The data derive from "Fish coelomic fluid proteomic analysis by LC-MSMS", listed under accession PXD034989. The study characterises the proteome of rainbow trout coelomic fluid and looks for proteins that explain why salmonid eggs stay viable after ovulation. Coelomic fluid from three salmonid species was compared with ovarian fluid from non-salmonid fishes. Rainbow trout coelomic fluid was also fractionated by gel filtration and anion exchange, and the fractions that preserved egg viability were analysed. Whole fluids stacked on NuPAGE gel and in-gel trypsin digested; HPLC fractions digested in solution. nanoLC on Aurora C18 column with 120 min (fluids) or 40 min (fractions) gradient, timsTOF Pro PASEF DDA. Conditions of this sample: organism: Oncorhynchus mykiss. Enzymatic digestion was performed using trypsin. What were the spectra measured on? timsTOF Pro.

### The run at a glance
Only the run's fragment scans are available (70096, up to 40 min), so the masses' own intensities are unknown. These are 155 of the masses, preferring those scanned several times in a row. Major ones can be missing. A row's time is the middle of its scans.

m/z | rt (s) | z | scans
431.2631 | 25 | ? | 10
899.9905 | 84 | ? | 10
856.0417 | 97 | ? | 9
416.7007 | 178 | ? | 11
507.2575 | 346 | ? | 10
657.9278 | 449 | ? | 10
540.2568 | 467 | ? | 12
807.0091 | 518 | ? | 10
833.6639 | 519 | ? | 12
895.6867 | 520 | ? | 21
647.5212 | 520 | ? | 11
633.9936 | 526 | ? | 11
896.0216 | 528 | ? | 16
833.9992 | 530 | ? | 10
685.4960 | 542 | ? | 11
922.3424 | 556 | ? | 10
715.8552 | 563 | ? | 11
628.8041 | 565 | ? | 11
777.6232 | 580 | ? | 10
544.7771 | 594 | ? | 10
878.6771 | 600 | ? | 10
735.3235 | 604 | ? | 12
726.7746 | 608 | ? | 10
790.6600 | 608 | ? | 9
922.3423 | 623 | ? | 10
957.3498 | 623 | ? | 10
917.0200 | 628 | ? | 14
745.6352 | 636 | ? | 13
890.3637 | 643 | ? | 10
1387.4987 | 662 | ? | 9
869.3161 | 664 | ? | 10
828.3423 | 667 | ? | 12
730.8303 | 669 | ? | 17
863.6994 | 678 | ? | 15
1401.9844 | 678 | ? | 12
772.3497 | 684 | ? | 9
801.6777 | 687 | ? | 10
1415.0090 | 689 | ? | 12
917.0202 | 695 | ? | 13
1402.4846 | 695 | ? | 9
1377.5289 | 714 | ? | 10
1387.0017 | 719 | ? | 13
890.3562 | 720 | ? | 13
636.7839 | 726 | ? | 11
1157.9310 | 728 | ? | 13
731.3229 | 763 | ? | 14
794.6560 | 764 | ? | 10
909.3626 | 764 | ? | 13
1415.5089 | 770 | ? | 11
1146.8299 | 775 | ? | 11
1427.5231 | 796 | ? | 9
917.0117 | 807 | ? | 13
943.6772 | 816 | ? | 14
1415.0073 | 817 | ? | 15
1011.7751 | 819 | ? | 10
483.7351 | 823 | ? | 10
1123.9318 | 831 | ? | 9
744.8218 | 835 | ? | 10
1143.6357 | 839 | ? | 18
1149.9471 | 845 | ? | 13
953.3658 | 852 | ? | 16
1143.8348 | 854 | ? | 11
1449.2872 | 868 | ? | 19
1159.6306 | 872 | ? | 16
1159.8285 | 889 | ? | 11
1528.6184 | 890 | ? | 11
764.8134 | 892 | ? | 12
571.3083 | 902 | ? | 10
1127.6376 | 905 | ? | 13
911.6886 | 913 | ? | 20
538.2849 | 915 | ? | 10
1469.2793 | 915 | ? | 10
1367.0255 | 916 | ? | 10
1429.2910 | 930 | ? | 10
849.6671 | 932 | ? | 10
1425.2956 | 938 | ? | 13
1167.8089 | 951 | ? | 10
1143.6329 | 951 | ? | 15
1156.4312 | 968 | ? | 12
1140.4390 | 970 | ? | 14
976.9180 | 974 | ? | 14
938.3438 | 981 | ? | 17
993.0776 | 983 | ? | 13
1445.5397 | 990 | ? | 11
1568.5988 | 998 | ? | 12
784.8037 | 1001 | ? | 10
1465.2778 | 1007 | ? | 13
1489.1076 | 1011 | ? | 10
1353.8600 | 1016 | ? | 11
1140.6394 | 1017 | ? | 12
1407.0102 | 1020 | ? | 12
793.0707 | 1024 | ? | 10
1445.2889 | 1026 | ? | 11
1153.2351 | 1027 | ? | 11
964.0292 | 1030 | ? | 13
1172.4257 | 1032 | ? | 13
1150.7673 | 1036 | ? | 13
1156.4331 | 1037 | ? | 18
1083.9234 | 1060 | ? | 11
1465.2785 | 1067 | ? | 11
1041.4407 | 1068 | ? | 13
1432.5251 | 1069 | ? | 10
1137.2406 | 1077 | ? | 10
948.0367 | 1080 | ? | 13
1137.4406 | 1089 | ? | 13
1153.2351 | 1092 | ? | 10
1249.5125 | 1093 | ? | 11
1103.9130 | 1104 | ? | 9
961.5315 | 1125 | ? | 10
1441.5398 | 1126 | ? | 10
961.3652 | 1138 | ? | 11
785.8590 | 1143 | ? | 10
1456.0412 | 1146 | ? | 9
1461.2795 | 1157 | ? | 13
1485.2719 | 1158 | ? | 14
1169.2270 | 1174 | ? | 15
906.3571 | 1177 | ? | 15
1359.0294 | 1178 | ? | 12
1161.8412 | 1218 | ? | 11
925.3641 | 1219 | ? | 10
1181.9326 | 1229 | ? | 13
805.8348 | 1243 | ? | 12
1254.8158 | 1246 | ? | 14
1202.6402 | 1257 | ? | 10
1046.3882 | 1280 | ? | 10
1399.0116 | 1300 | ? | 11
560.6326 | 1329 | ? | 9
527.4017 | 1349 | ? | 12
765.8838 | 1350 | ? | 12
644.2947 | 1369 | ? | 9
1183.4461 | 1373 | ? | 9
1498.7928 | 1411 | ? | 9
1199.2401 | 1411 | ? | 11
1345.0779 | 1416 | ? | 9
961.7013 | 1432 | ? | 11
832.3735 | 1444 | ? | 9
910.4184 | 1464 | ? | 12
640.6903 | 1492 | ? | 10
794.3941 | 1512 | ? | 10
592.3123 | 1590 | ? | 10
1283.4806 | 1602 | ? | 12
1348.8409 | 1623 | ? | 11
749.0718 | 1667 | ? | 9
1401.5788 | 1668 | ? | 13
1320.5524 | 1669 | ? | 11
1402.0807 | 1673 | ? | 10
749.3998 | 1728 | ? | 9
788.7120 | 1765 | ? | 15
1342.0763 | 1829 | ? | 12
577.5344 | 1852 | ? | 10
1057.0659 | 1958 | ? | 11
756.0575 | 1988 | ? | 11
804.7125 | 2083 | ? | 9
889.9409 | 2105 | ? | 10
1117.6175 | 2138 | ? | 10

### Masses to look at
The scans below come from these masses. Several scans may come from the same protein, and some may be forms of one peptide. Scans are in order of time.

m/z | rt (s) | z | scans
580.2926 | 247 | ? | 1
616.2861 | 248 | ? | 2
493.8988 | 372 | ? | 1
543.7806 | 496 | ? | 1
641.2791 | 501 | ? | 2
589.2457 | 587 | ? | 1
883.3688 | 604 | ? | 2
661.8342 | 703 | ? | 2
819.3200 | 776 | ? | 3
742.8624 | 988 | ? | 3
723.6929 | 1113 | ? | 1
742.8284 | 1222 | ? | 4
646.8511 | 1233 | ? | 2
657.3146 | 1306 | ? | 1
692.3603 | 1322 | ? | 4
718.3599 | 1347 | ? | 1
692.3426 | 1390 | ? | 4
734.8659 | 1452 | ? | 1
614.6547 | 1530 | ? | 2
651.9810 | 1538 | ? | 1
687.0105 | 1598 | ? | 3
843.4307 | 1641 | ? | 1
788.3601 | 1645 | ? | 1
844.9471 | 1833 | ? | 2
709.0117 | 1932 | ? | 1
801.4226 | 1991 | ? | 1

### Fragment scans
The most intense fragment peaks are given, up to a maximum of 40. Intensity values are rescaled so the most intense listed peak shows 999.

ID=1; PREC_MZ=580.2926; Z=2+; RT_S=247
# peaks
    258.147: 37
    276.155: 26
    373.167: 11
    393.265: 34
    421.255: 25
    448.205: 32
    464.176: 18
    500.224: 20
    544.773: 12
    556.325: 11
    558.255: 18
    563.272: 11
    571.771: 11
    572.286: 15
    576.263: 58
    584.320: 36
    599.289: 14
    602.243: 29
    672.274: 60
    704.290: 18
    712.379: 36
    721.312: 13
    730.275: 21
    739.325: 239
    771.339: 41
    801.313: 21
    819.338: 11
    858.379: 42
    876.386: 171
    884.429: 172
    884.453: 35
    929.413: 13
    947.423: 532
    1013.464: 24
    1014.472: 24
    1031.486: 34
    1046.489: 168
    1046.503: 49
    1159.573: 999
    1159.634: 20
Explained peaks: y2+ +EK at 276.155 | y4+ +GD at 448.205 | y5+ +Q at 576.263 | y6+ +Y at 739.325 | y7+ +H at 876.386 | y8+ +A at 947.423 | y9+ +V at 1046.489 | b4+ at 421.255 | b5+ +Y at 584.320 | b6+ +Q at 712.379 | b8+ +GD at 884.429 | b9+ +E at 1013.464 | y2-H2O+ at 258.147 | y5-H2O+ at 558.255 | y6-H2O+ at 721.312 | y7-H2O+ at 858.379 | y8-H2O+ at 929.413 | a5+ at 556.325 | precursor+ at 1159.573 | int. YQGD at 464.176 | int. AHYQ at 500.224 | b9+ isotope at 1014.472
Match: IVAHYQGDEK (99%)
Protein: Complement 4B (Chido blood group) (LOC110506677, A0A8K9V0M4, Oncorhynchus mykiss)

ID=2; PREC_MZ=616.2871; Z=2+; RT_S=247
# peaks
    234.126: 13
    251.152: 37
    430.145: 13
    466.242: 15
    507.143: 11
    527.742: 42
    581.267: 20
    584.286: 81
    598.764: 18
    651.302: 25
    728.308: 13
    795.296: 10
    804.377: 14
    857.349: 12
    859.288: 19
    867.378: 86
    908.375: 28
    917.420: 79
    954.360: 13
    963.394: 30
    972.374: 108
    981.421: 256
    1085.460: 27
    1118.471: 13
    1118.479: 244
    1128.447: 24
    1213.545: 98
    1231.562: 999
Explained peaks: y5+ at 651.302 | y7+ +TD at 867.378 | y8+ +N at 981.421 | y9+ +H at 1118.479 | b2+ +LH at 251.152 | b4+ +NT at 466.242 | b5+ +D at 581.267 | b6+ +M(ox) at 728.308 | b7+ +E at 857.349 | b8+ +D at 972.374 | b9+ +I at 1085.460 | y8-CH4SO+ at 917.420 | b8-CH4SO+ at 908.375 | b8-H2O+ at 954.360 | precursor-CH4SO++ at 584.286 | precursor+ at 1231.562 | int. DM(ox)ED at 507.143
Match: LHNTDM(ox)EDIK (99%)
Protein: EF-hand domain-containing protein (GSONMT00017404001, A0A060XRA7, Oncorhynchus mykiss)

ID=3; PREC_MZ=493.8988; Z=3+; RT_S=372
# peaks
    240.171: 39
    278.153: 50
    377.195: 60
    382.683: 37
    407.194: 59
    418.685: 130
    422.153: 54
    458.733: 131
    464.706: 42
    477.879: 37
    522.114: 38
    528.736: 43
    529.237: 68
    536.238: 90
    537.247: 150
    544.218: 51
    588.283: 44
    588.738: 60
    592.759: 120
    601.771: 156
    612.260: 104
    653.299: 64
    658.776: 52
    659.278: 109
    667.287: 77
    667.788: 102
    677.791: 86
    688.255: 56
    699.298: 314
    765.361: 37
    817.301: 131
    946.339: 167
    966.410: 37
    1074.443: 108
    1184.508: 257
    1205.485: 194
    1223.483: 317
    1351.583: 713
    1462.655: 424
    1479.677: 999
Explained peaks: y2+ +MK at 278.153 | y3+ +E at 407.194 | y4+ +E at 536.238 | y5+ +Y at 699.298 | y6++ +H at 418.685 | y9+ +EEE at 1223.483 | y10+ +K at 1351.583 | b8++ at 537.247 | b9++ +E at 601.771 | b10++ +M at 667.287 | y9-H2O+ at 1205.485 | y10-NH3++ at 667.788 | b2-NH3+ at 240.171 | b6-NH3++ at 382.683 | b8-NH3++ at 528.736 | b9-H2O+ at 1184.508 | b9-H2O++ at 592.759 | b10-NH3++ at 658.776 | precursor+ at 1479.677 | int. YEE at 422.153
Match: KKEEEHYEEMK (99%)
Protein: EF-hand domain-containing protein (GSONMT00017404001, A0A060XRA7, Oncorhynchus mykiss)

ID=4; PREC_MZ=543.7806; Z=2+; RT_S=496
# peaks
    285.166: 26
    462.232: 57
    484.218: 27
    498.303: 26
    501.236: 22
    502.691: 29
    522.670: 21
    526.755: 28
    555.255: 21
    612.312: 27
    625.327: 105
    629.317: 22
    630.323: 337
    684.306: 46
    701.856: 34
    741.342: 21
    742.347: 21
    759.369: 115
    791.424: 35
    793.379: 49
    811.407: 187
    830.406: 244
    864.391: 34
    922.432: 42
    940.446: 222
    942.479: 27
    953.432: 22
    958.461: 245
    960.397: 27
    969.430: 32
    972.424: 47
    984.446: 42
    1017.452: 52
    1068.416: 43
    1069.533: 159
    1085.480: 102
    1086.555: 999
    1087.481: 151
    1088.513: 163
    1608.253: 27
Explained peaks: y3+ +WEK at 462.232 | y5+ +PA at 630.323 | y6+ +E at 759.369 | y7+ +A at 830.406 | y8+ +Q at 958.461 | b6+ at 625.327 | b7+ +W at 811.407 | b8+ +E at 940.446 | y5-H2O+ at 612.312 | y6-H2O+ at 741.342 | y6-NH3+ at 742.347 | b8-H2O+ at 922.432 | precursor+ at 1086.555 | int. EPAW at 484.218
Match: KQAEPAWEK (99%)
Protein: Complement 4B (Chido blood group) (LOC110506677, A0A8K9V0M4, Oncorhynchus mykiss)

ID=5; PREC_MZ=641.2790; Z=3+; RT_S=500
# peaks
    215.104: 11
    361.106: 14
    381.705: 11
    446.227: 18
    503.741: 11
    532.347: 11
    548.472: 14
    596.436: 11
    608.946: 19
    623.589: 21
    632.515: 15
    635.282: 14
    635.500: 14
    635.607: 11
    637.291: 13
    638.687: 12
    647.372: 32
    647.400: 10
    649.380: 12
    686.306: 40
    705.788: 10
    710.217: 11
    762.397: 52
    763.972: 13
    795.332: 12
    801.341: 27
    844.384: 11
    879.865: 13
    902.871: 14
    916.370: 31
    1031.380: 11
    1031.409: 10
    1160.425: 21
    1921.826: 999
Explained peaks: y5+ at 532.347 | y6+ +D at 647.372 | y7+ +D at 762.397 | y7++ at 381.705 | y8++ +E at 446.227 | y9++ +D at 503.741 | b6+ at 686.306 | b7+ +D at 801.341 | b8+ +D at 916.370 | b10+ +DE at 1160.425 | b16-NH3++ at 879.865 | precursor-H2O+++ at 635.282 | precursor-NH3+++ at 635.607 | precursor+ at 1921.826
Match: RVAEDDDDDEDDVGTKK (90%)
Protein: Prothymosin alpha (GSONMT00039419001, A0A060Z788, Oncorhynchus mykiss)

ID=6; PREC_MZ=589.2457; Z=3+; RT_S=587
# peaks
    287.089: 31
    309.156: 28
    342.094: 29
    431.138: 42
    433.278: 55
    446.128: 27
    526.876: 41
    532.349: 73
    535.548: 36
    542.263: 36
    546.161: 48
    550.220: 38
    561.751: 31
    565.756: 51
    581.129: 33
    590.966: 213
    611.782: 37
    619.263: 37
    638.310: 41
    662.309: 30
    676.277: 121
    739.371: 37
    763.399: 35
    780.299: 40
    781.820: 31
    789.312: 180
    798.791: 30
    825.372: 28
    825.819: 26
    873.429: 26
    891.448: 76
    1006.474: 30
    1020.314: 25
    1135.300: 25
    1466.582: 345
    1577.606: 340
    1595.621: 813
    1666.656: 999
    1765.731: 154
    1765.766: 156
Explained peaks: y4+ at 433.278 | y5+ +V at 532.349 | y8+ +EDD at 891.448 | y9+ +D at 1006.474 | y12++ +DDD at 676.277 | y13+ +D at 1466.582 | y14+ +E at 1595.621 | y15+ +A at 1666.656 | y8-H2O+ at 873.429 | y14-H2O+ at 1577.606 | y14-H2O++ at 789.312 | precursor+ at 1765.731
Match: VAEDDDDDEDDVGTKK (99%)
Protein: Prothymosin alpha (GSONMT00039419001, A0A060Z788, Oncorhynchus mykiss)

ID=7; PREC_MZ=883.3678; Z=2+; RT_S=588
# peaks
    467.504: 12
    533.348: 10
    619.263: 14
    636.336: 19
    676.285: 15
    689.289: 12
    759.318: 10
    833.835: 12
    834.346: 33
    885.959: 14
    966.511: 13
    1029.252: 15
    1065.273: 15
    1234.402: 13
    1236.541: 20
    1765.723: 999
Explained peaks: y11+ at 1236.541 | y12++ +D at 676.285 | y15++ +AED at 833.835 | b11+ at 1234.402 | precursor+ at 1765.723
Match: VAEDDDDDEDDVGTKK (90%)
Protein: Prothymosin alpha (GSONMT00039419001, A0A060Z788, Oncorhynchus mykiss)

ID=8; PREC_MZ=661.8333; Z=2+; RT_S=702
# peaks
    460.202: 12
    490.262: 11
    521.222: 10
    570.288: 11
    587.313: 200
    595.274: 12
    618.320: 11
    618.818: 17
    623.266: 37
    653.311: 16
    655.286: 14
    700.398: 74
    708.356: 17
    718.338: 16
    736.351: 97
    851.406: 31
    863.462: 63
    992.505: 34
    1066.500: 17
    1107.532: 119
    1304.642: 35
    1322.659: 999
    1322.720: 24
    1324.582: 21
Explained peaks: y5+ at 490.262 | y6+ +P at 587.313 | y7+ +L at 700.398 | y8+ +Y at 863.462 | y9+ +E at 992.505 | y10+ +D at 1107.532 | y11++ +K at 618.320 | b4+ at 460.202 | b5+ +Y at 623.266 | b6+ +L at 736.351 | y6-NH3+ at 570.288 | b6-H2O+ at 718.338 | a5+ at 595.274 | a6+ at 708.356 | precursor+ at 1322.659 | int. DEYL at 521.222 | y11++ isotope at 618.818
Match: SKDEYLPGNTAK (99%)
Protein: Complement 4B (Chido blood group) (LOC110506677, A0A8K9V0M4, Oncorhynchus mykiss)

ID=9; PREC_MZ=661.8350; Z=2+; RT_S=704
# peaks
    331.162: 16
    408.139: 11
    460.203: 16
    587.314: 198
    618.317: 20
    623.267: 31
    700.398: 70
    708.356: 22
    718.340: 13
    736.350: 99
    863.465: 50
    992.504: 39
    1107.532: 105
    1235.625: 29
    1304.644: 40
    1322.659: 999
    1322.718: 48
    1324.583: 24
The same precursor as scan 8 and at about the same time. Shared peaks include that scan's b5+, b6+, y6+, y7+, y8+, y9+, y10+ and y11++.
Explained peaks: y6+ at 587.314 | y7+ +L at 700.398 | y8+ +Y at 863.465 | y9+ +E at 992.504 | y10+ +D at 1107.532 | y11+ +K at 1235.625 | y11++ at 618.317 | b3+ +SKD at 331.162 | b4+ +E at 460.203 | b5+ +Y at 623.267 | b6+ +L at 736.350 | b6-H2O+ at 718.340 | a6+ at 708.356 | precursor+ at 1322.659 | int. DEY at 408.139
Match: SKDEYLPGNTAK (99%)
Protein: Complement 4B (Chido blood group) (LOC110506677, A0A8K9V0M4, Oncorhynchus mykiss)

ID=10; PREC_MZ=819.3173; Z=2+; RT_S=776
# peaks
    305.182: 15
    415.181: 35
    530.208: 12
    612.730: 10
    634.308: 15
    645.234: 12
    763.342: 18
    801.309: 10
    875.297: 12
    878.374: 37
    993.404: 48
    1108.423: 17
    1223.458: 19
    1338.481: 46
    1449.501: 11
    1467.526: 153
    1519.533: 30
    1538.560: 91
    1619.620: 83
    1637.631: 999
Compared with scan 6, the neutral mass is about 128.10 Da lighter. Shifted by that mass: scan 6's y4+ to 305.182 (y3+ here), y8+ to 763.342 (y7+ here), y9+ to 878.374 (y8+ here), y13+ to 1338.481 (y12+ here), y14+ to 1467.526 (y13+ here).
Explained peaks: y3+ +GTK at 305.182 | y6+ +DDV at 634.308 | y7+ +E at 763.342 | y8+ +D at 878.374 | y9+ +D at 993.404 | y10+ +D at 1108.423 | y11+ +D at 1223.458 | y12+ +D at 1338.481 | y13+ +E at 1467.526 | y14+ +A at 1538.560 | b4+ at 415.181 | b5+ +D at 530.208 | b6+ +D at 645.234 | b8+ +DD at 875.297 | y13-H2O+ at 1449.501 | precursor+ at 1637.631
Match: VAEDDDDDEDDVGTK (99%)
Protein: Prothymosin alpha (GSONMT00039419001, A0A060Z788, Oncorhynchus mykiss)

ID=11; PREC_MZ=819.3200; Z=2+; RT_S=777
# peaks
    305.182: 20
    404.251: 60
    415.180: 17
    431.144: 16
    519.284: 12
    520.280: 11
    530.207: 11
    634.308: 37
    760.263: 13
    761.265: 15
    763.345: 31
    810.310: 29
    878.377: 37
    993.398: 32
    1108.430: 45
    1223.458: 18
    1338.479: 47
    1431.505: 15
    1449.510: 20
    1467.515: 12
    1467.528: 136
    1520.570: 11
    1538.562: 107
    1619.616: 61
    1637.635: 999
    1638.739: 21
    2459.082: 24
The same precursor as scan 10 and at about the same time. Shared peaks include scan 10's y7+, y8+, y9+, y10+, y11+, y12+, y13+ and y14+.
Explained peaks: y3+ +GTK at 305.182 | y4+ +V at 404.251 | y5+ +D at 519.284 | y6+ +D at 634.308 | y7+ +E at 763.345 | y8+ +D at 878.377 | y9+ +D at 993.398 | y10+ +D at 1108.430 | y11+ +D at 1223.458 | y12+ +D at 1338.479 | y13+ +E at 1467.528 | y14+ +A at 1538.562 | b4+ at 415.180 | b5+ +D at 530.207 | b7+ +DD at 760.263 | y13-H2O+ at 1449.510 | y14-H2O+ at 1520.570 | y14-NH3++ at 761.265 | precursor-H2O++ at 810.310 | precursor+ at 1637.635 | int. AEDD at 431.144
Match: VAEDDDDDEDDVGTK (99%)
Protein: Prothymosin alpha (GSONMT00039419001, A0A060Z788, Oncorhynchus mykiss)

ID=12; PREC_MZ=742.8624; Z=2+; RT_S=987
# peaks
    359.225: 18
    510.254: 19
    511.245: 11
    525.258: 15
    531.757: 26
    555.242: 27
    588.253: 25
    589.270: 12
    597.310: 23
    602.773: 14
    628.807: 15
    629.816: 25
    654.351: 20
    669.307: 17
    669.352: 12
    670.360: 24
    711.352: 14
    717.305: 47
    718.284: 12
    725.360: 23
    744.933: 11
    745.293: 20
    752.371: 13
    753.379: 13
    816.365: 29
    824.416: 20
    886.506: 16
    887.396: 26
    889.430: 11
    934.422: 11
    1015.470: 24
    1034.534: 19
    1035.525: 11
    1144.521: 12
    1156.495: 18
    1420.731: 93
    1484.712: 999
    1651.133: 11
Explained peaks: y4+ at 588.253 | y5+ +E at 717.305 | y6+ +V at 816.365 | y7+ +A at 887.396 | y8+ +Q at 1015.470 | y10++ +LQ at 628.807 | b6+ at 669.352 | b9+ +VEH at 1034.534 | y6-CH4SO+ at 752.371 | precursor+ at 1484.712
Match: VELQQAVEHM(ox)ER (90%)
Protein: EF-hand domain-containing protein (GSONMT00017404001, A0A060XRA7, Oncorhynchus mykiss)

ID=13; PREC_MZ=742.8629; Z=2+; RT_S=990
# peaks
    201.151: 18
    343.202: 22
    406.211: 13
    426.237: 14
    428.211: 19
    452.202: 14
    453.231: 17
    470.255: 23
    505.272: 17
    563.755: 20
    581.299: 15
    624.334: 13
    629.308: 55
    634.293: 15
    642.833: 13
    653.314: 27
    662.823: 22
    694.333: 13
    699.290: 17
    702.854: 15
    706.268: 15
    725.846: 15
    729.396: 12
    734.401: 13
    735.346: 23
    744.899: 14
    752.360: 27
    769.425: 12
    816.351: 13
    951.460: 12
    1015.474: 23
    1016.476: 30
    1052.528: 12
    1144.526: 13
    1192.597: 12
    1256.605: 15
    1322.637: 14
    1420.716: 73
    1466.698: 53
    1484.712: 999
Explained peaks: y6+ at 816.351 | y8+ +QA at 1015.474 | y10+ +LQ at 1256.605 | b4+ at 470.255 | y5-H2O+ at 699.290 | y8-CH4SO+ at 951.460 | y9-NH3++ at 563.755 | b4-NH3+ at 453.231 | b5-NH3+ at 581.299 | precursor+ at 1484.712
Match: VELQQAVEHM(ox)ER (90%)
Protein: EF-hand domain-containing protein (GSONMT00017404001, A0A060XRA7, Oncorhynchus mykiss)

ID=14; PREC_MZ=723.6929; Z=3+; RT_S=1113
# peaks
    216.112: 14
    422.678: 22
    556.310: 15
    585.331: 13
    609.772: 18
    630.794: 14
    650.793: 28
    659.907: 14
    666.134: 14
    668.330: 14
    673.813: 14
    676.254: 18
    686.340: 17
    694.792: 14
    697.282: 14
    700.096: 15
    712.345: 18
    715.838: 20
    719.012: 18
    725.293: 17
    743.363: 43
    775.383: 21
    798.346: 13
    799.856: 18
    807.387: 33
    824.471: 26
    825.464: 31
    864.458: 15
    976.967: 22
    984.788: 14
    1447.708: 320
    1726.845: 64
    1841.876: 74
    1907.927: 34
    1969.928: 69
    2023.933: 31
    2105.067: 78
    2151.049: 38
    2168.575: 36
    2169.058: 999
Explained peaks: y7+ at 824.471 | y15++ at 807.387 | y16+ +I at 1726.845 | y17+ +D at 1841.876 | y18+ +Q at 1969.928 | b5+ at 556.310 | y15-CH4SO++ at 775.383 | y18-NH3++ at 976.967 | b6-NH3+ at 668.330 | precursor+ at 2169.058
Match: AKQDIEGGNDM(ox)AVDHQALLK (90%)
Protein: EF-hand domain-containing protein (GSONMT00017404001, A0A060XRA7, Oncorhynchus mykiss)

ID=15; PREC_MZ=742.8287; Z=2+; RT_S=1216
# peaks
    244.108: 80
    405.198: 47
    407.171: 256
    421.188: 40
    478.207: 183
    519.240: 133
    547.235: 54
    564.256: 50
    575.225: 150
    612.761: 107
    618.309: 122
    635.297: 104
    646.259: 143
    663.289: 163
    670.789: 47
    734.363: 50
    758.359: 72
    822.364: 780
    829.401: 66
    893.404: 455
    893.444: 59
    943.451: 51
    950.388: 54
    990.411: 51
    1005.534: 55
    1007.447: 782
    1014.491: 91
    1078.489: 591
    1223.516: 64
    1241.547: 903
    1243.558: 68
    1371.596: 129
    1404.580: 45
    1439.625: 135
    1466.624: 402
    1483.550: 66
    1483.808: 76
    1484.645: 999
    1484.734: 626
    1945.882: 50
Explained peaks: y3+ +EEK at 405.198 | y4+ +N at 519.240 | y5+ +V at 618.309 | y7+ +GM(ox) at 822.364 | y8+ +A at 893.404 | y9+ +N at 1007.447 | y10+ +A at 1078.489 | y11+ +Y at 1241.547 | b2+ +GW at 244.108 | b3+ +Y at 407.171 | b4+ +A at 478.207 | b6+ +NA at 663.289 | y8-CH4SO+ at 829.401 | y9-CH4SO+ at 943.451 | y9-NH3+ at 990.411 | y10-CH4SO+ at 1014.491 | y11-NH3++ at 612.761 | b5-NH3+ at 575.225 | b6-NH3+ at 646.259 | a6+ at 635.297 | precursor+ at 1484.645 | int. WYA at 421.188
Match: GWYANAGM(ox)VNEEK (99%)
Protein: Complement 4B (Chido blood group) (LOC110506677, A0A8K9V0M4, Oncorhynchus mykiss)

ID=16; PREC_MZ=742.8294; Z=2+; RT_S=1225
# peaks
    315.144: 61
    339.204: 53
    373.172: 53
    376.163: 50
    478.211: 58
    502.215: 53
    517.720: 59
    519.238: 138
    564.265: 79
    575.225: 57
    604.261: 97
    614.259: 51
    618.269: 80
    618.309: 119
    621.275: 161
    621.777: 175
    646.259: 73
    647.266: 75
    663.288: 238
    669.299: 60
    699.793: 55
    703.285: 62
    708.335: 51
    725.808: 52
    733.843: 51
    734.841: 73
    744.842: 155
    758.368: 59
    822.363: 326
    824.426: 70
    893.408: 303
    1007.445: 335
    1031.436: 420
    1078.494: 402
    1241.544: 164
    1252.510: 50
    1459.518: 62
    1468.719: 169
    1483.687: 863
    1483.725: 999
The same precursor as scan 15 and at about the same time. Recurring here: scan 15's b6+, y4+, y5+, y7+, y8+, y9+, y10+ and y11+.
Explained peaks: y4+ at 519.238 | y5+ +V at 618.309 | y7+ +GM(ox) at 822.363 | y8+ +A at 893.408 | y9+ +N at 1007.445 | y10+ +A at 1078.494 | y11+ +Y at 1241.544 | y11++ at 621.275 | b4+ at 478.211 | b6+ +NA at 663.288 | y4-NH3+ at 502.215 | y7-CH4SO+ at 758.368 | b5-NH3+ at 575.225 | b6-NH3+ at 646.259 | b7-NH3+ at 703.285 | y11++ isotope at 621.777
Match: GWYANAGM(ox)VNEEK (99%)
Protein: Complement 4B (Chido blood group) (LOC110506677, A0A8K9V0M4, Oncorhynchus mykiss)

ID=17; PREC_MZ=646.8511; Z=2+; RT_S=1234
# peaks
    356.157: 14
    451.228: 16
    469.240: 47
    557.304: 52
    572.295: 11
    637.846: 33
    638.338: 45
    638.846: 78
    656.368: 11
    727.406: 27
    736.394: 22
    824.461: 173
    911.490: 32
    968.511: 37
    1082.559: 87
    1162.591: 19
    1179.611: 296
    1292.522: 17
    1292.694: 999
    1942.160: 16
Explained peaks: y5+ at 557.304 | y6+ +V at 656.368 | y7+ +A at 727.406 | y8+ +P at 824.461 | y9+ +S at 911.490 | y10+ +G at 968.511 | y11+ +N at 1082.559 | y12+ +P at 1179.611 | b5+ at 469.240 | b8+ +PAV at 736.394 | y12-NH3+ at 1162.591 | b5-H2O+ at 451.228 | precursor-H2O++ at 637.846 | precursor-NH3++ at 638.338 | precursor+ at 1292.694 | int. PNGS at 356.157
Match: LPNGSPAVGEPVR (99%)
Protein: Complement 4B (Chido blood group) (LOC110506677, A0A8K9V0M4, Oncorhynchus mykiss)

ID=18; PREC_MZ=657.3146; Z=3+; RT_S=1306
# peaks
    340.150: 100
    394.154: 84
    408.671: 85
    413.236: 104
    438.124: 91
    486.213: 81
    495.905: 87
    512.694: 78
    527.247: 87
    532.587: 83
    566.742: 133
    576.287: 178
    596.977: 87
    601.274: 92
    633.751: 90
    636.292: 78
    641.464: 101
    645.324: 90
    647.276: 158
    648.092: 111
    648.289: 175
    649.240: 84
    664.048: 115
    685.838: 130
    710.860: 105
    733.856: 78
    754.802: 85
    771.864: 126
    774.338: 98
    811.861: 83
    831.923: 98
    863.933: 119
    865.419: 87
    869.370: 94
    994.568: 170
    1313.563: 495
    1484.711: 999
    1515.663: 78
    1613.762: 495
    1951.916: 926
Explained peaks: y9+ at 994.568 | y12++ +NDM(ox) at 685.838 | y14+ +GG at 1484.711 | y15+ +E at 1613.762 | y16++ +I at 863.933 | y16+++ at 576.287 | b4+ at 486.213 | y14-H2O++ at 733.856 | y16-CH4SO++ at 831.923 | b3-NH3+ at 340.150 | b14-H2O++ at 754.802
Match: QDIEGGNDM(ox)AVDHQALLK (90%)
Protein: EF-hand domain-containing protein (GSONMT00017404001, A0A060XRA7, Oncorhynchus mykiss)

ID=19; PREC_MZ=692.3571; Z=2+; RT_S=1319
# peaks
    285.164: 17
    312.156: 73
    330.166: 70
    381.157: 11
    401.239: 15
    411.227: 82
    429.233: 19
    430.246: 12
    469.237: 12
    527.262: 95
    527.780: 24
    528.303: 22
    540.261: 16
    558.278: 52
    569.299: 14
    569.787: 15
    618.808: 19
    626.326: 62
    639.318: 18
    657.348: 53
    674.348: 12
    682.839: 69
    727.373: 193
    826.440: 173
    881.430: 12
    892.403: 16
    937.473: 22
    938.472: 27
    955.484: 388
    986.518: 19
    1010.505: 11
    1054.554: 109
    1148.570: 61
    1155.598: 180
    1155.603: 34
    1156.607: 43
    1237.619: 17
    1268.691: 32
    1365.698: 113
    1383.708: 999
Explained peaks: y4+ at 527.262 | y5+ +V at 626.326 | y6+ +T at 727.373 | y7+ +V at 826.440 | y8+ +E at 955.484 | y9+ +V at 1054.554 | y9++ at 527.780 | y10+ +T at 1155.598 | y11+ +I at 1268.691 | b3+ +DIT at 330.166 | b4+ +V at 429.233 | b5+ +E at 558.278 | b6+ +V at 657.348 | b11+ at 1237.619 | y8-H2O+ at 937.473 | y8-H2O++ at 469.237 | y10-H2O++ at 569.299 | y10-NH3++ at 569.787 | b3-H2O+ at 312.156 | b4-H2O+ at 411.227 | b5-H2O+ at 540.261 | a4+ at 401.239 | precursor+ at 1383.708 | y10+ isotope at 1156.607
Match: DITVEVTVDHQK (99%)
Protein: Complement 4B (Chido blood group) (LOC110506677, A0A8K9V0M4, Oncorhynchus mykiss)

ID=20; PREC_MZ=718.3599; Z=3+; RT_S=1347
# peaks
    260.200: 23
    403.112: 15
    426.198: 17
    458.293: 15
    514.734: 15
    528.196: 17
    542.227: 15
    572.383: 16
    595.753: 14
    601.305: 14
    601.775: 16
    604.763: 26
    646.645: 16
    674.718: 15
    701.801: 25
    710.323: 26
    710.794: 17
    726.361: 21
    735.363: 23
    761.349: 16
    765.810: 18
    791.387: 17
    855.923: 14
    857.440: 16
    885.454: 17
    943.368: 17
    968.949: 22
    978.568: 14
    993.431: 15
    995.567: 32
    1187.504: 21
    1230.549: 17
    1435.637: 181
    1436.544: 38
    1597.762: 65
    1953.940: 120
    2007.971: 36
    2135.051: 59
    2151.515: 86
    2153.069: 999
Explained peaks: y2+ +LK at 260.200 | y5+ +QAL at 572.383 | y15+ at 1597.762 | y16++ +I at 855.923 | y18+ +QD at 1953.940 | b10++ at 514.734 | b12+ +MA at 1230.549 | y14-NH3++ at 726.361 | y18-NH3++ at 968.949 | b4-NH3+ at 426.198 | precursor+ at 2153.069
Match: AKQDIEGGNDMAVDHQALLK (90%)
Protein: EF-hand domain-containing protein (GSONMT00017404001, A0A060XRA7, Oncorhynchus mykiss)

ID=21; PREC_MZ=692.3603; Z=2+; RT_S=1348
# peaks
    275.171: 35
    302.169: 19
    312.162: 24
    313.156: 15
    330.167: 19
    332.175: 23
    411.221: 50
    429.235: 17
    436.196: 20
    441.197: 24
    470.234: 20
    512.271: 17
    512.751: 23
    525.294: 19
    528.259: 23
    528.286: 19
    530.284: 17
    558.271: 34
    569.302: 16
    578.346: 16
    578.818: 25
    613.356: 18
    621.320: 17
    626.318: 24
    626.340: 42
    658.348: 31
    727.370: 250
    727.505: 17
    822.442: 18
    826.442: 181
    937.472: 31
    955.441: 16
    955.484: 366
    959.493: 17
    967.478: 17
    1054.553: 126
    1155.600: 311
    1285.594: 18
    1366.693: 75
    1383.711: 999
Same precursor as scan 19 and at about the same time. The peaks in common include scan 19's b4+, b5+, y5+, y6+, y7+, y8+, y9+ and y10+.
Explained peaks: y2+ +QK at 275.171 | y5+ +VDH at 626.318 | y6+ +T at 727.370 | y7+ +V at 826.442 | y8+ +E at 955.484 | y9+ +V at 1054.553 | y10+ +T at 1155.600 | b3+ +DIT at 330.167 | b4+ +V at 429.235 | b5+ +E at 558.271 | y8-H2O+ at 937.472 | y10-H2O++ at 569.302 | y11-NH3++ at 626.340 | b4-H2O+ at 411.221 | a3+ at 302.169 | a5+ at 530.284 | precursor+ at 1383.711
Match: DITVEVTVDHQK (99%)
Protein: Complement 4B (Chido blood group) (LOC110506677, A0A8K9V0M4, Oncorhynchus mykiss)

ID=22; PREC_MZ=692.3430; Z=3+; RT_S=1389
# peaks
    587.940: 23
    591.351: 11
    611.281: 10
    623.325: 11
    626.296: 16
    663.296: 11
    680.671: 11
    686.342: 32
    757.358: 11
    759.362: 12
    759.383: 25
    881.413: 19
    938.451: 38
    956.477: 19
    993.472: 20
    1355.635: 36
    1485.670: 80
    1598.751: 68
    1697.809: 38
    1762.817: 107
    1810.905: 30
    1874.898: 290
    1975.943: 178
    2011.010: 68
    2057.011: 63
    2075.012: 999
Explained peaks: y6+ at 759.383 | y12+ at 1485.670 | y13+ +L at 1598.751 | y14++ +Y at 881.413 | y14+++ at 587.940 | y15+ +L at 1874.898 | y16+ +T at 1975.943 | y14-CH4SO+ at 1697.809 | y15-CH4SO+ at 1810.905 | precursor-H2O+++ at 686.342 | precursor+ at 2075.012
Match: VTLYLEHEETTHLM(ox)SQK (90%)
Protein: Complement 4B (Chido blood group) (LOC110506677, A0A8K9V0M4, Oncorhynchus mykiss)

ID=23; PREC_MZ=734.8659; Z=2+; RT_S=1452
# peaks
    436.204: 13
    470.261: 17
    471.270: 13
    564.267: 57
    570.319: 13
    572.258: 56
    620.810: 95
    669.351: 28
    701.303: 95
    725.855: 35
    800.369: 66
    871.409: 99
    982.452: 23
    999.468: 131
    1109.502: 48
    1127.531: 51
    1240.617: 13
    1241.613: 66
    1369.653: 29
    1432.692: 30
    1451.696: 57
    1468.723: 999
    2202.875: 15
Compared with scan 12, the neutral mass is about 15.99 Da lighter. Recurring here: that scan's b6+. Shifted by that mass: scan 12's y4+ to 572.258, y5+ to 701.303, y6+ to 800.369, y7+ to 871.409, y8+ to 999.468.
Explained peaks: y4+ at 572.258 | y5+ +E at 701.303 | y6+ +V at 800.369 | y7+ +A at 871.409 | y7++ at 436.204 | y8+ +Q at 999.468 | y9+ +Q at 1127.531 | y9++ at 564.267 | y10+ +L at 1240.617 | y10++ at 620.810 | y11+ +E at 1369.653 | b4+ at 470.261 | b6+ +QA at 669.351 | precursor-H2O++ at 725.855 | precursor+ at 1468.723
Match: VELQQAVEHMER (99%)
Protein: EF-hand domain-containing protein (GSONMT00017404001, A0A060XRA7, Oncorhynchus mykiss)

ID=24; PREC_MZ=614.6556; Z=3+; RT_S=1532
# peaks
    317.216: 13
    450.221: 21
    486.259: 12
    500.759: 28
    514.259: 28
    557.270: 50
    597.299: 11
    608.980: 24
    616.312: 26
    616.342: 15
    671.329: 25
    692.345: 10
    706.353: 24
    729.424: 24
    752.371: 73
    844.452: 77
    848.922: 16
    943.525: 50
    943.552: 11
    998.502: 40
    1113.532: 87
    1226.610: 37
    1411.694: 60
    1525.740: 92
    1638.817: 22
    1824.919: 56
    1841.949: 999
Explained peaks: y3+ +IGK at 317.216 | y6+ +NAN at 616.342 | y7+ +L at 729.424 | y8+ +D at 844.452 | y9+ +V at 943.525 | b4+ at 514.259 | b6+ +TH at 752.371 | b7++ +F at 450.221 | b8+ +V at 998.502 | b9+ +D at 1113.532 | b9++ at 557.270 | b10+ +L at 1226.610 | b12+ +NA at 1411.694 | b12++ at 706.353 | b13+ +N at 1525.740 | b14+ +I at 1638.817 | b5-H2O+ at 597.299 | precursor-NH3+++ at 608.980 | precursor+ at 1841.949
Match: RVEETHFVDLNANIGK (99%)
Protein: Complement 4B (Chido blood group) (LOC110506677, A0A8K9V0M4, Oncorhynchus mykiss)

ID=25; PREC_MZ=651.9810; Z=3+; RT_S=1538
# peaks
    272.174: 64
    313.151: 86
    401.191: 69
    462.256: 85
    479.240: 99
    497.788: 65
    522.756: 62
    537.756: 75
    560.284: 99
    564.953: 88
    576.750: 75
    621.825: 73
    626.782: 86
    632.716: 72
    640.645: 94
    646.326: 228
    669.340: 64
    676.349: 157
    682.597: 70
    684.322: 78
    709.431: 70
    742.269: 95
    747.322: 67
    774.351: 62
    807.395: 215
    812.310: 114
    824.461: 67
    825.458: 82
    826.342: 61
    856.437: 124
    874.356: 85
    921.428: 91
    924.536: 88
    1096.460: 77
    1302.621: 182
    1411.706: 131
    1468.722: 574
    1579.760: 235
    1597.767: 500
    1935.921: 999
Explained peaks: y6+ at 709.431 | y7+ +D at 824.461 | y9++ +AV at 497.788 | y13+ at 1411.706 | y14+ +G at 1468.722 | y15+ +E at 1597.767 | y15-H2O+ at 1579.760 | b8-NH3+ at 812.310
Match: QDIEGGNDMAVDHQALLK (90%)
Protein: EF-hand domain-containing protein (GSONMT00017404001, A0A060XRA7, Oncorhynchus mykiss)

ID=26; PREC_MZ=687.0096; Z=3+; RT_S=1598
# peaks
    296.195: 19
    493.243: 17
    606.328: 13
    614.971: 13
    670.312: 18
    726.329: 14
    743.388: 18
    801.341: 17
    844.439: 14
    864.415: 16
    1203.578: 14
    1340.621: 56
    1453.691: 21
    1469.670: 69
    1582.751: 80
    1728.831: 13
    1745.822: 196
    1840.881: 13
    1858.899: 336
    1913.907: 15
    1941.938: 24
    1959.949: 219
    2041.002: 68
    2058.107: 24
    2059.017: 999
Compared with scan 22, the neutral mass is about 16.00 Da lighter. Moved by the same mass: that scan's y6+ to 743.388, y12+ to 1469.670, y13+ to 1582.751, y15+ to 1858.899, y16+ to 1959.949.
Explained peaks: y4+ at 493.243 | y5+ +L at 606.328 | y6+ +H at 743.388 | y7+ +T at 844.439 | y10+ +EET at 1203.578 | y11+ +H at 1340.621 | y12+ +E at 1469.670 | y13+ +L at 1582.751 | y14+ +Y at 1745.822 | y15+ +L at 1858.899 | y16+ +T at 1959.949 | b12+ at 1453.691 | y12-H2O++ at 726.329 | y14-H2O++ at 864.415 | y15-H2O+ at 1840.881 | y16-H2O+ at 1941.938 | b3-H2O+ at 296.195 | precursor+ at 2059.017
Match: VTLYLEHEETTHLMSQK (99%)
Protein: Complement 4B (Chido blood group) (LOC110506677, A0A8K9V0M4, Oncorhynchus mykiss)

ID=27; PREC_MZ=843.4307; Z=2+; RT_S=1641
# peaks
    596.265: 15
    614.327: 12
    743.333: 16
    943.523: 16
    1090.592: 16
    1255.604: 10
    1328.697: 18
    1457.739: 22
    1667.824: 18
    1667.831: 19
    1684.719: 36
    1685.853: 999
Relative to scan 24, the neutral mass is about 156.10 Da lighter. Shared peaks include that scan's y9+. Moved by the same mass: scan 24's b6+ to 596.265 (b5+ here), b12+ to 1255.604 (b11+ here).
Explained peaks: y9+ at 943.523 | y10+ +F at 1090.592 | y11++ +H at 614.327 | y12+ +T at 1328.697 | y13+ +E at 1457.739 | b5+ at 596.265 | b6+ +F at 743.333 | b11+ at 1255.604 | precursor+ at 1685.853
Match: VEETHFVDLNANIGK (90%)
Protein: Complement 4B (Chido blood group) (LOC110506677, A0A8K9V0M4, Oncorhynchus mykiss)

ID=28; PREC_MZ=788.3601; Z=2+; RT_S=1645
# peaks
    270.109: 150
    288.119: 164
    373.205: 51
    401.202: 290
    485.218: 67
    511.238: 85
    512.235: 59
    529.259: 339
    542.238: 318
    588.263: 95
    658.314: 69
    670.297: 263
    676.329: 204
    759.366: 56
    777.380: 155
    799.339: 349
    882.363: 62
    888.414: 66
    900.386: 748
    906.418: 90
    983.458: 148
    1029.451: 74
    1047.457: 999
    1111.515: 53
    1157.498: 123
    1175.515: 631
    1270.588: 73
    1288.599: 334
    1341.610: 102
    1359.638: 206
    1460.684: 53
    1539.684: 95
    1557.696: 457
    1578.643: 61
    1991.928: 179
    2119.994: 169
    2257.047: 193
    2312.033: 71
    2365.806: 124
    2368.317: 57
Explained peaks: y3+ +YM(ox)R at 485.218 | y4+ +G at 542.238 | y5+ +Q at 670.297 | y6+ +E at 799.339 | y7+ +T at 900.386 | y8+ +F at 1047.457 | y9+ +Q at 1175.515 | y9++ at 588.263 | y10+ +L at 1288.599 | y11+ +A at 1359.638 | y12+ +T at 1460.684 | b3+ +DTA at 288.119 | b4+ +L at 401.202 | b5+ +Q at 529.259 | b6+ +F at 676.329 | b7+ +T at 777.380 | b8+ +E at 906.418 | y8-CH4SO+ at 983.458 | y8-H2O+ at 1029.451 | y9-CH4SO+ at 1111.515 | y9-H2O+ at 1157.498 | y10-H2O+ at 1270.588 | b3-H2O+ at 270.109 | b5-NH3+ at 512.235 | b6-H2O+ at 658.314 | b7-H2O+ at 759.366 | b8-H2O+ at 888.414 | a4+ at 373.205
Match: DTALQFTEQGYM(ox)R (99%)
Protein: Complement 4B (Chido blood group) (LOC110506677, A0A8K9V0M4, Oncorhynchus mykiss)

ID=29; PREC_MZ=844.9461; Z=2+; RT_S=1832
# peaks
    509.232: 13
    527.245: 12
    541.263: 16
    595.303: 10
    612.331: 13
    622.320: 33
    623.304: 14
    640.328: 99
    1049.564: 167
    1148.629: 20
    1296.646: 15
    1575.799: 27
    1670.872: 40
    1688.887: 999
Explained peaks: y10+ at 1049.564 | y11+ +V at 1148.629 | y15+ at 1575.799 | b5+ at 541.263 | b6+ +V at 640.328 | b13+ at 1296.646 | b6-H2O+ at 622.320 | b6-NH3+ at 623.304 | a6+ at 612.331 | precursor+ at 1688.887 | int. PDNTV at 527.245
Match: LPDNTVPGSSTNIFVK (90%)
Protein: Complement 4B (Chido blood group) (LOC110506677, A0A8K9V0M4, Oncorhynchus mykiss)

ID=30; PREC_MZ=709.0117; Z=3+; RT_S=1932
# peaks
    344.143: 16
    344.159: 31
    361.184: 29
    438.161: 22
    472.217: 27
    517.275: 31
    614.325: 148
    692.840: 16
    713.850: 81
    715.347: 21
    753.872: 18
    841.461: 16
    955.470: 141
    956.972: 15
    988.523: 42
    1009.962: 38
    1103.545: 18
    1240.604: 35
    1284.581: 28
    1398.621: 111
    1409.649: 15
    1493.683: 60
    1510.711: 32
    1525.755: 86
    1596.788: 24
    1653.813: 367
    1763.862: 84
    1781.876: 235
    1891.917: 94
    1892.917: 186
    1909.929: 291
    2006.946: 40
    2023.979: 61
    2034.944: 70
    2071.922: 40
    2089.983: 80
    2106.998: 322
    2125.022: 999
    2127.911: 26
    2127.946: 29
Explained peaks: y4+ at 517.275 | y5+ +P at 614.325 | y7+ +NL at 841.461 | y8+ +F at 988.523 | y9+ +D at 1103.545 | y10+ +H at 1240.604 | y11++ +W at 713.850 | y12+ +V at 1525.755 | y13+ +A at 1596.788 | y14+ +G at 1653.813 | y15+ +Q at 1781.876 | y16+ +Q at 1909.929 | y16++ at 955.470 | y17+ +N at 2023.979 | b3+ +TNQ at 344.159 | b4+ +Q at 472.217 | b11+ at 1284.581 | b12+ +N at 1398.621 | y11-NH3+ at 1409.649 | y15-H2O+ at 1763.862 | y16-H2O+ at 1891.917 | y16-NH3+ at 1892.917 | y17-NH3+ at 2006.946 | b13-H2O+ at 1493.683 | precursor+ at 2125.022
Match: TNQQGAVWHDFNLPNLDR (99%)
Protein: Complement 4B (Chido blood group) (LOC110506677, A0A8K9V0M4, Oncorhynchus mykiss)

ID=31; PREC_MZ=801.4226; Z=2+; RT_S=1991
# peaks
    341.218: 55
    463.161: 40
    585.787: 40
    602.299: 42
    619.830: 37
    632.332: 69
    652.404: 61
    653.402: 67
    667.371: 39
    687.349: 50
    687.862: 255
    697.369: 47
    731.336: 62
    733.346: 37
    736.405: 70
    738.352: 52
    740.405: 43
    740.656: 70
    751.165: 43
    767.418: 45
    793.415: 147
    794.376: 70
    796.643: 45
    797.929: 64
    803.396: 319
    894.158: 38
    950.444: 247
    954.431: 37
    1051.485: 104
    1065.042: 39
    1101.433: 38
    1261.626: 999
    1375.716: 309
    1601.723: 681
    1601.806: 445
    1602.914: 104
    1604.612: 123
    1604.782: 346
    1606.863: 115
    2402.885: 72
Explained peaks: y6+ at 738.352 | y8+ +PD at 950.444 | y9+ +T at 1051.485 | y11+ +PI at 1261.626 | y12++ +L at 687.862 | b3+ +VQL at 341.218 | b6+ +PIT at 652.404
Match: VQLPITPDMTPSFR (90%)
Protein: Complement 4B (Chido blood group) (LOC110506677, A0A8K9V0M4, Oncorhynchus mykiss)

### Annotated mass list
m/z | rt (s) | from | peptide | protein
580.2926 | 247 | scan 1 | IVAHYQGDEK | Complement 4B (Chido blood group) (A0A8K9V0M4)
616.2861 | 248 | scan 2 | LHNTDM(ox)EDIK | EF-hand domain-containing protein (A0A060XRA7)
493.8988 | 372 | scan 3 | KKEEEHYEEMK | EF-hand domain-containing protein (A0A060XRA7)
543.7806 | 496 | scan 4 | KQAEPAWEK | Complement 4B (Chido blood group) (A0A8K9V0M4)
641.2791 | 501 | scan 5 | RVAEDDDDDEDDVGTKK | Prothymosin alpha (A0A060Z788)
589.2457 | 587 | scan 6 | VAEDDDDDEDDVGTKK | Prothymosin alpha (A0A060Z788)
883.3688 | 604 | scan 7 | VAEDDDDDEDDVGTKK | Prothymosin alpha (A0A060Z788)
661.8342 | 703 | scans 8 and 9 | SKDEYLPGNTAK | Complement 4B (Chido blood group) (A0A8K9V0M4)
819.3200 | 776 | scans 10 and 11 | VAEDDDDDEDDVGTK | Prothymosin alpha (A0A060Z788)
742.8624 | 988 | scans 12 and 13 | VELQQAVEHM(ox)ER | EF-hand domain-containing protein (A0A060XRA7)
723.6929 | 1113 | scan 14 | AKQDIEGGNDM(ox)AVDHQALLK | EF-hand domain-containing protein (A0A060XRA7)
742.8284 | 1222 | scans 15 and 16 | GWYANAGM(ox)VNEEK | Complement 4B (Chido blood group) (A0A8K9V0M4)
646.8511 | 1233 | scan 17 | LPNGSPAVGEPVR | Complement 4B (Chido blood group) (A0A8K9V0M4)
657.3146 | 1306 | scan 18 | QDIEGGNDM(ox)AVDHQALLK | EF-hand domain-containing protein (A0A060XRA7)
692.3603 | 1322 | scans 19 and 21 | DITVEVTVDHQK | Complement 4B (Chido blood group) (A0A8K9V0M4)
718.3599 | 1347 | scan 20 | AKQDIEGGNDMAVDHQALLK | EF-hand domain-containing protein (A0A060XRA7)
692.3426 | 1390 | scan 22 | VTLYLEHEETTHLM(ox)SQK | Complement 4B (Chido blood group) (A0A8K9V0M4)
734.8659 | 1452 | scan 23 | VELQQAVEHMER | EF-hand domain-containing protein (A0A060XRA7)
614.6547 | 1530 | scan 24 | RVEETHFVDLNANIGK | Complement 4B (Chido blood group) (A0A8K9V0M4)
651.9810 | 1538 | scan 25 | QDIEGGNDMAVDHQALLK | EF-hand domain-containing protein (A0A060XRA7)
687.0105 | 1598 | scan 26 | VTLYLEHEETTHLMSQK | Complement 4B (Chido blood group) (A0A8K9V0M4)
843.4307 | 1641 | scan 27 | VEETHFVDLNANIGK | Complement 4B (Chido blood group) (A0A8K9V0M4)
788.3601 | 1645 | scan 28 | DTALQFTEQGYM(ox)R | Complement 4B (Chido blood group) (A0A8K9V0M4)
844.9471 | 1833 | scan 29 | LPDNTVPGSSTNIFVK | Complement 4B (Chido blood group) (A0A8K9V0M4)
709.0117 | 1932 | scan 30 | TNQQGAVWHDFNLPNLDR | Complement 4B (Chido blood group) (A0A8K9V0M4)
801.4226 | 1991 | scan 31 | VQLPITPDMTPSFR | Complement 4B (Chido blood group) (A0A8K9V0M4)

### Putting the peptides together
- Scans 1, 4, 8, 9, 15, 16, 17, 19, 21, 22, 24, 26, 27, 28, 29, 30 and 31: 13 peptides of Complement 4B (Chido blood group) (LOC110506677, A0A8K9V0M4, Oncorhynchus mykiss). These scans cover residues 53-69, 202-211, 385-397, 412-441, 512-525, 558-569, 928-943, 954-969, 1032-1044, 1205-1213 and 1227-1239 of its 1724 residues.
- Scans 2, 3, 12, 13, 14, 18, 20, 23 and 25: 5 peptides of EF-hand domain-containing protein (GSONMT00017404001, A0A060XRA7, Oncorhynchus mykiss). These scans cover residues 74-83, 119-138, 202-212 and 388-399 of its 479 residues.
- Scans 5, 6, 7, 10 and 11: 3 peptides of Prothymosin alpha (GSONMT00039419001, A0A060Z788, Oncorhynchus mykiss). These scans cover residues 78-94 of its 100 residues.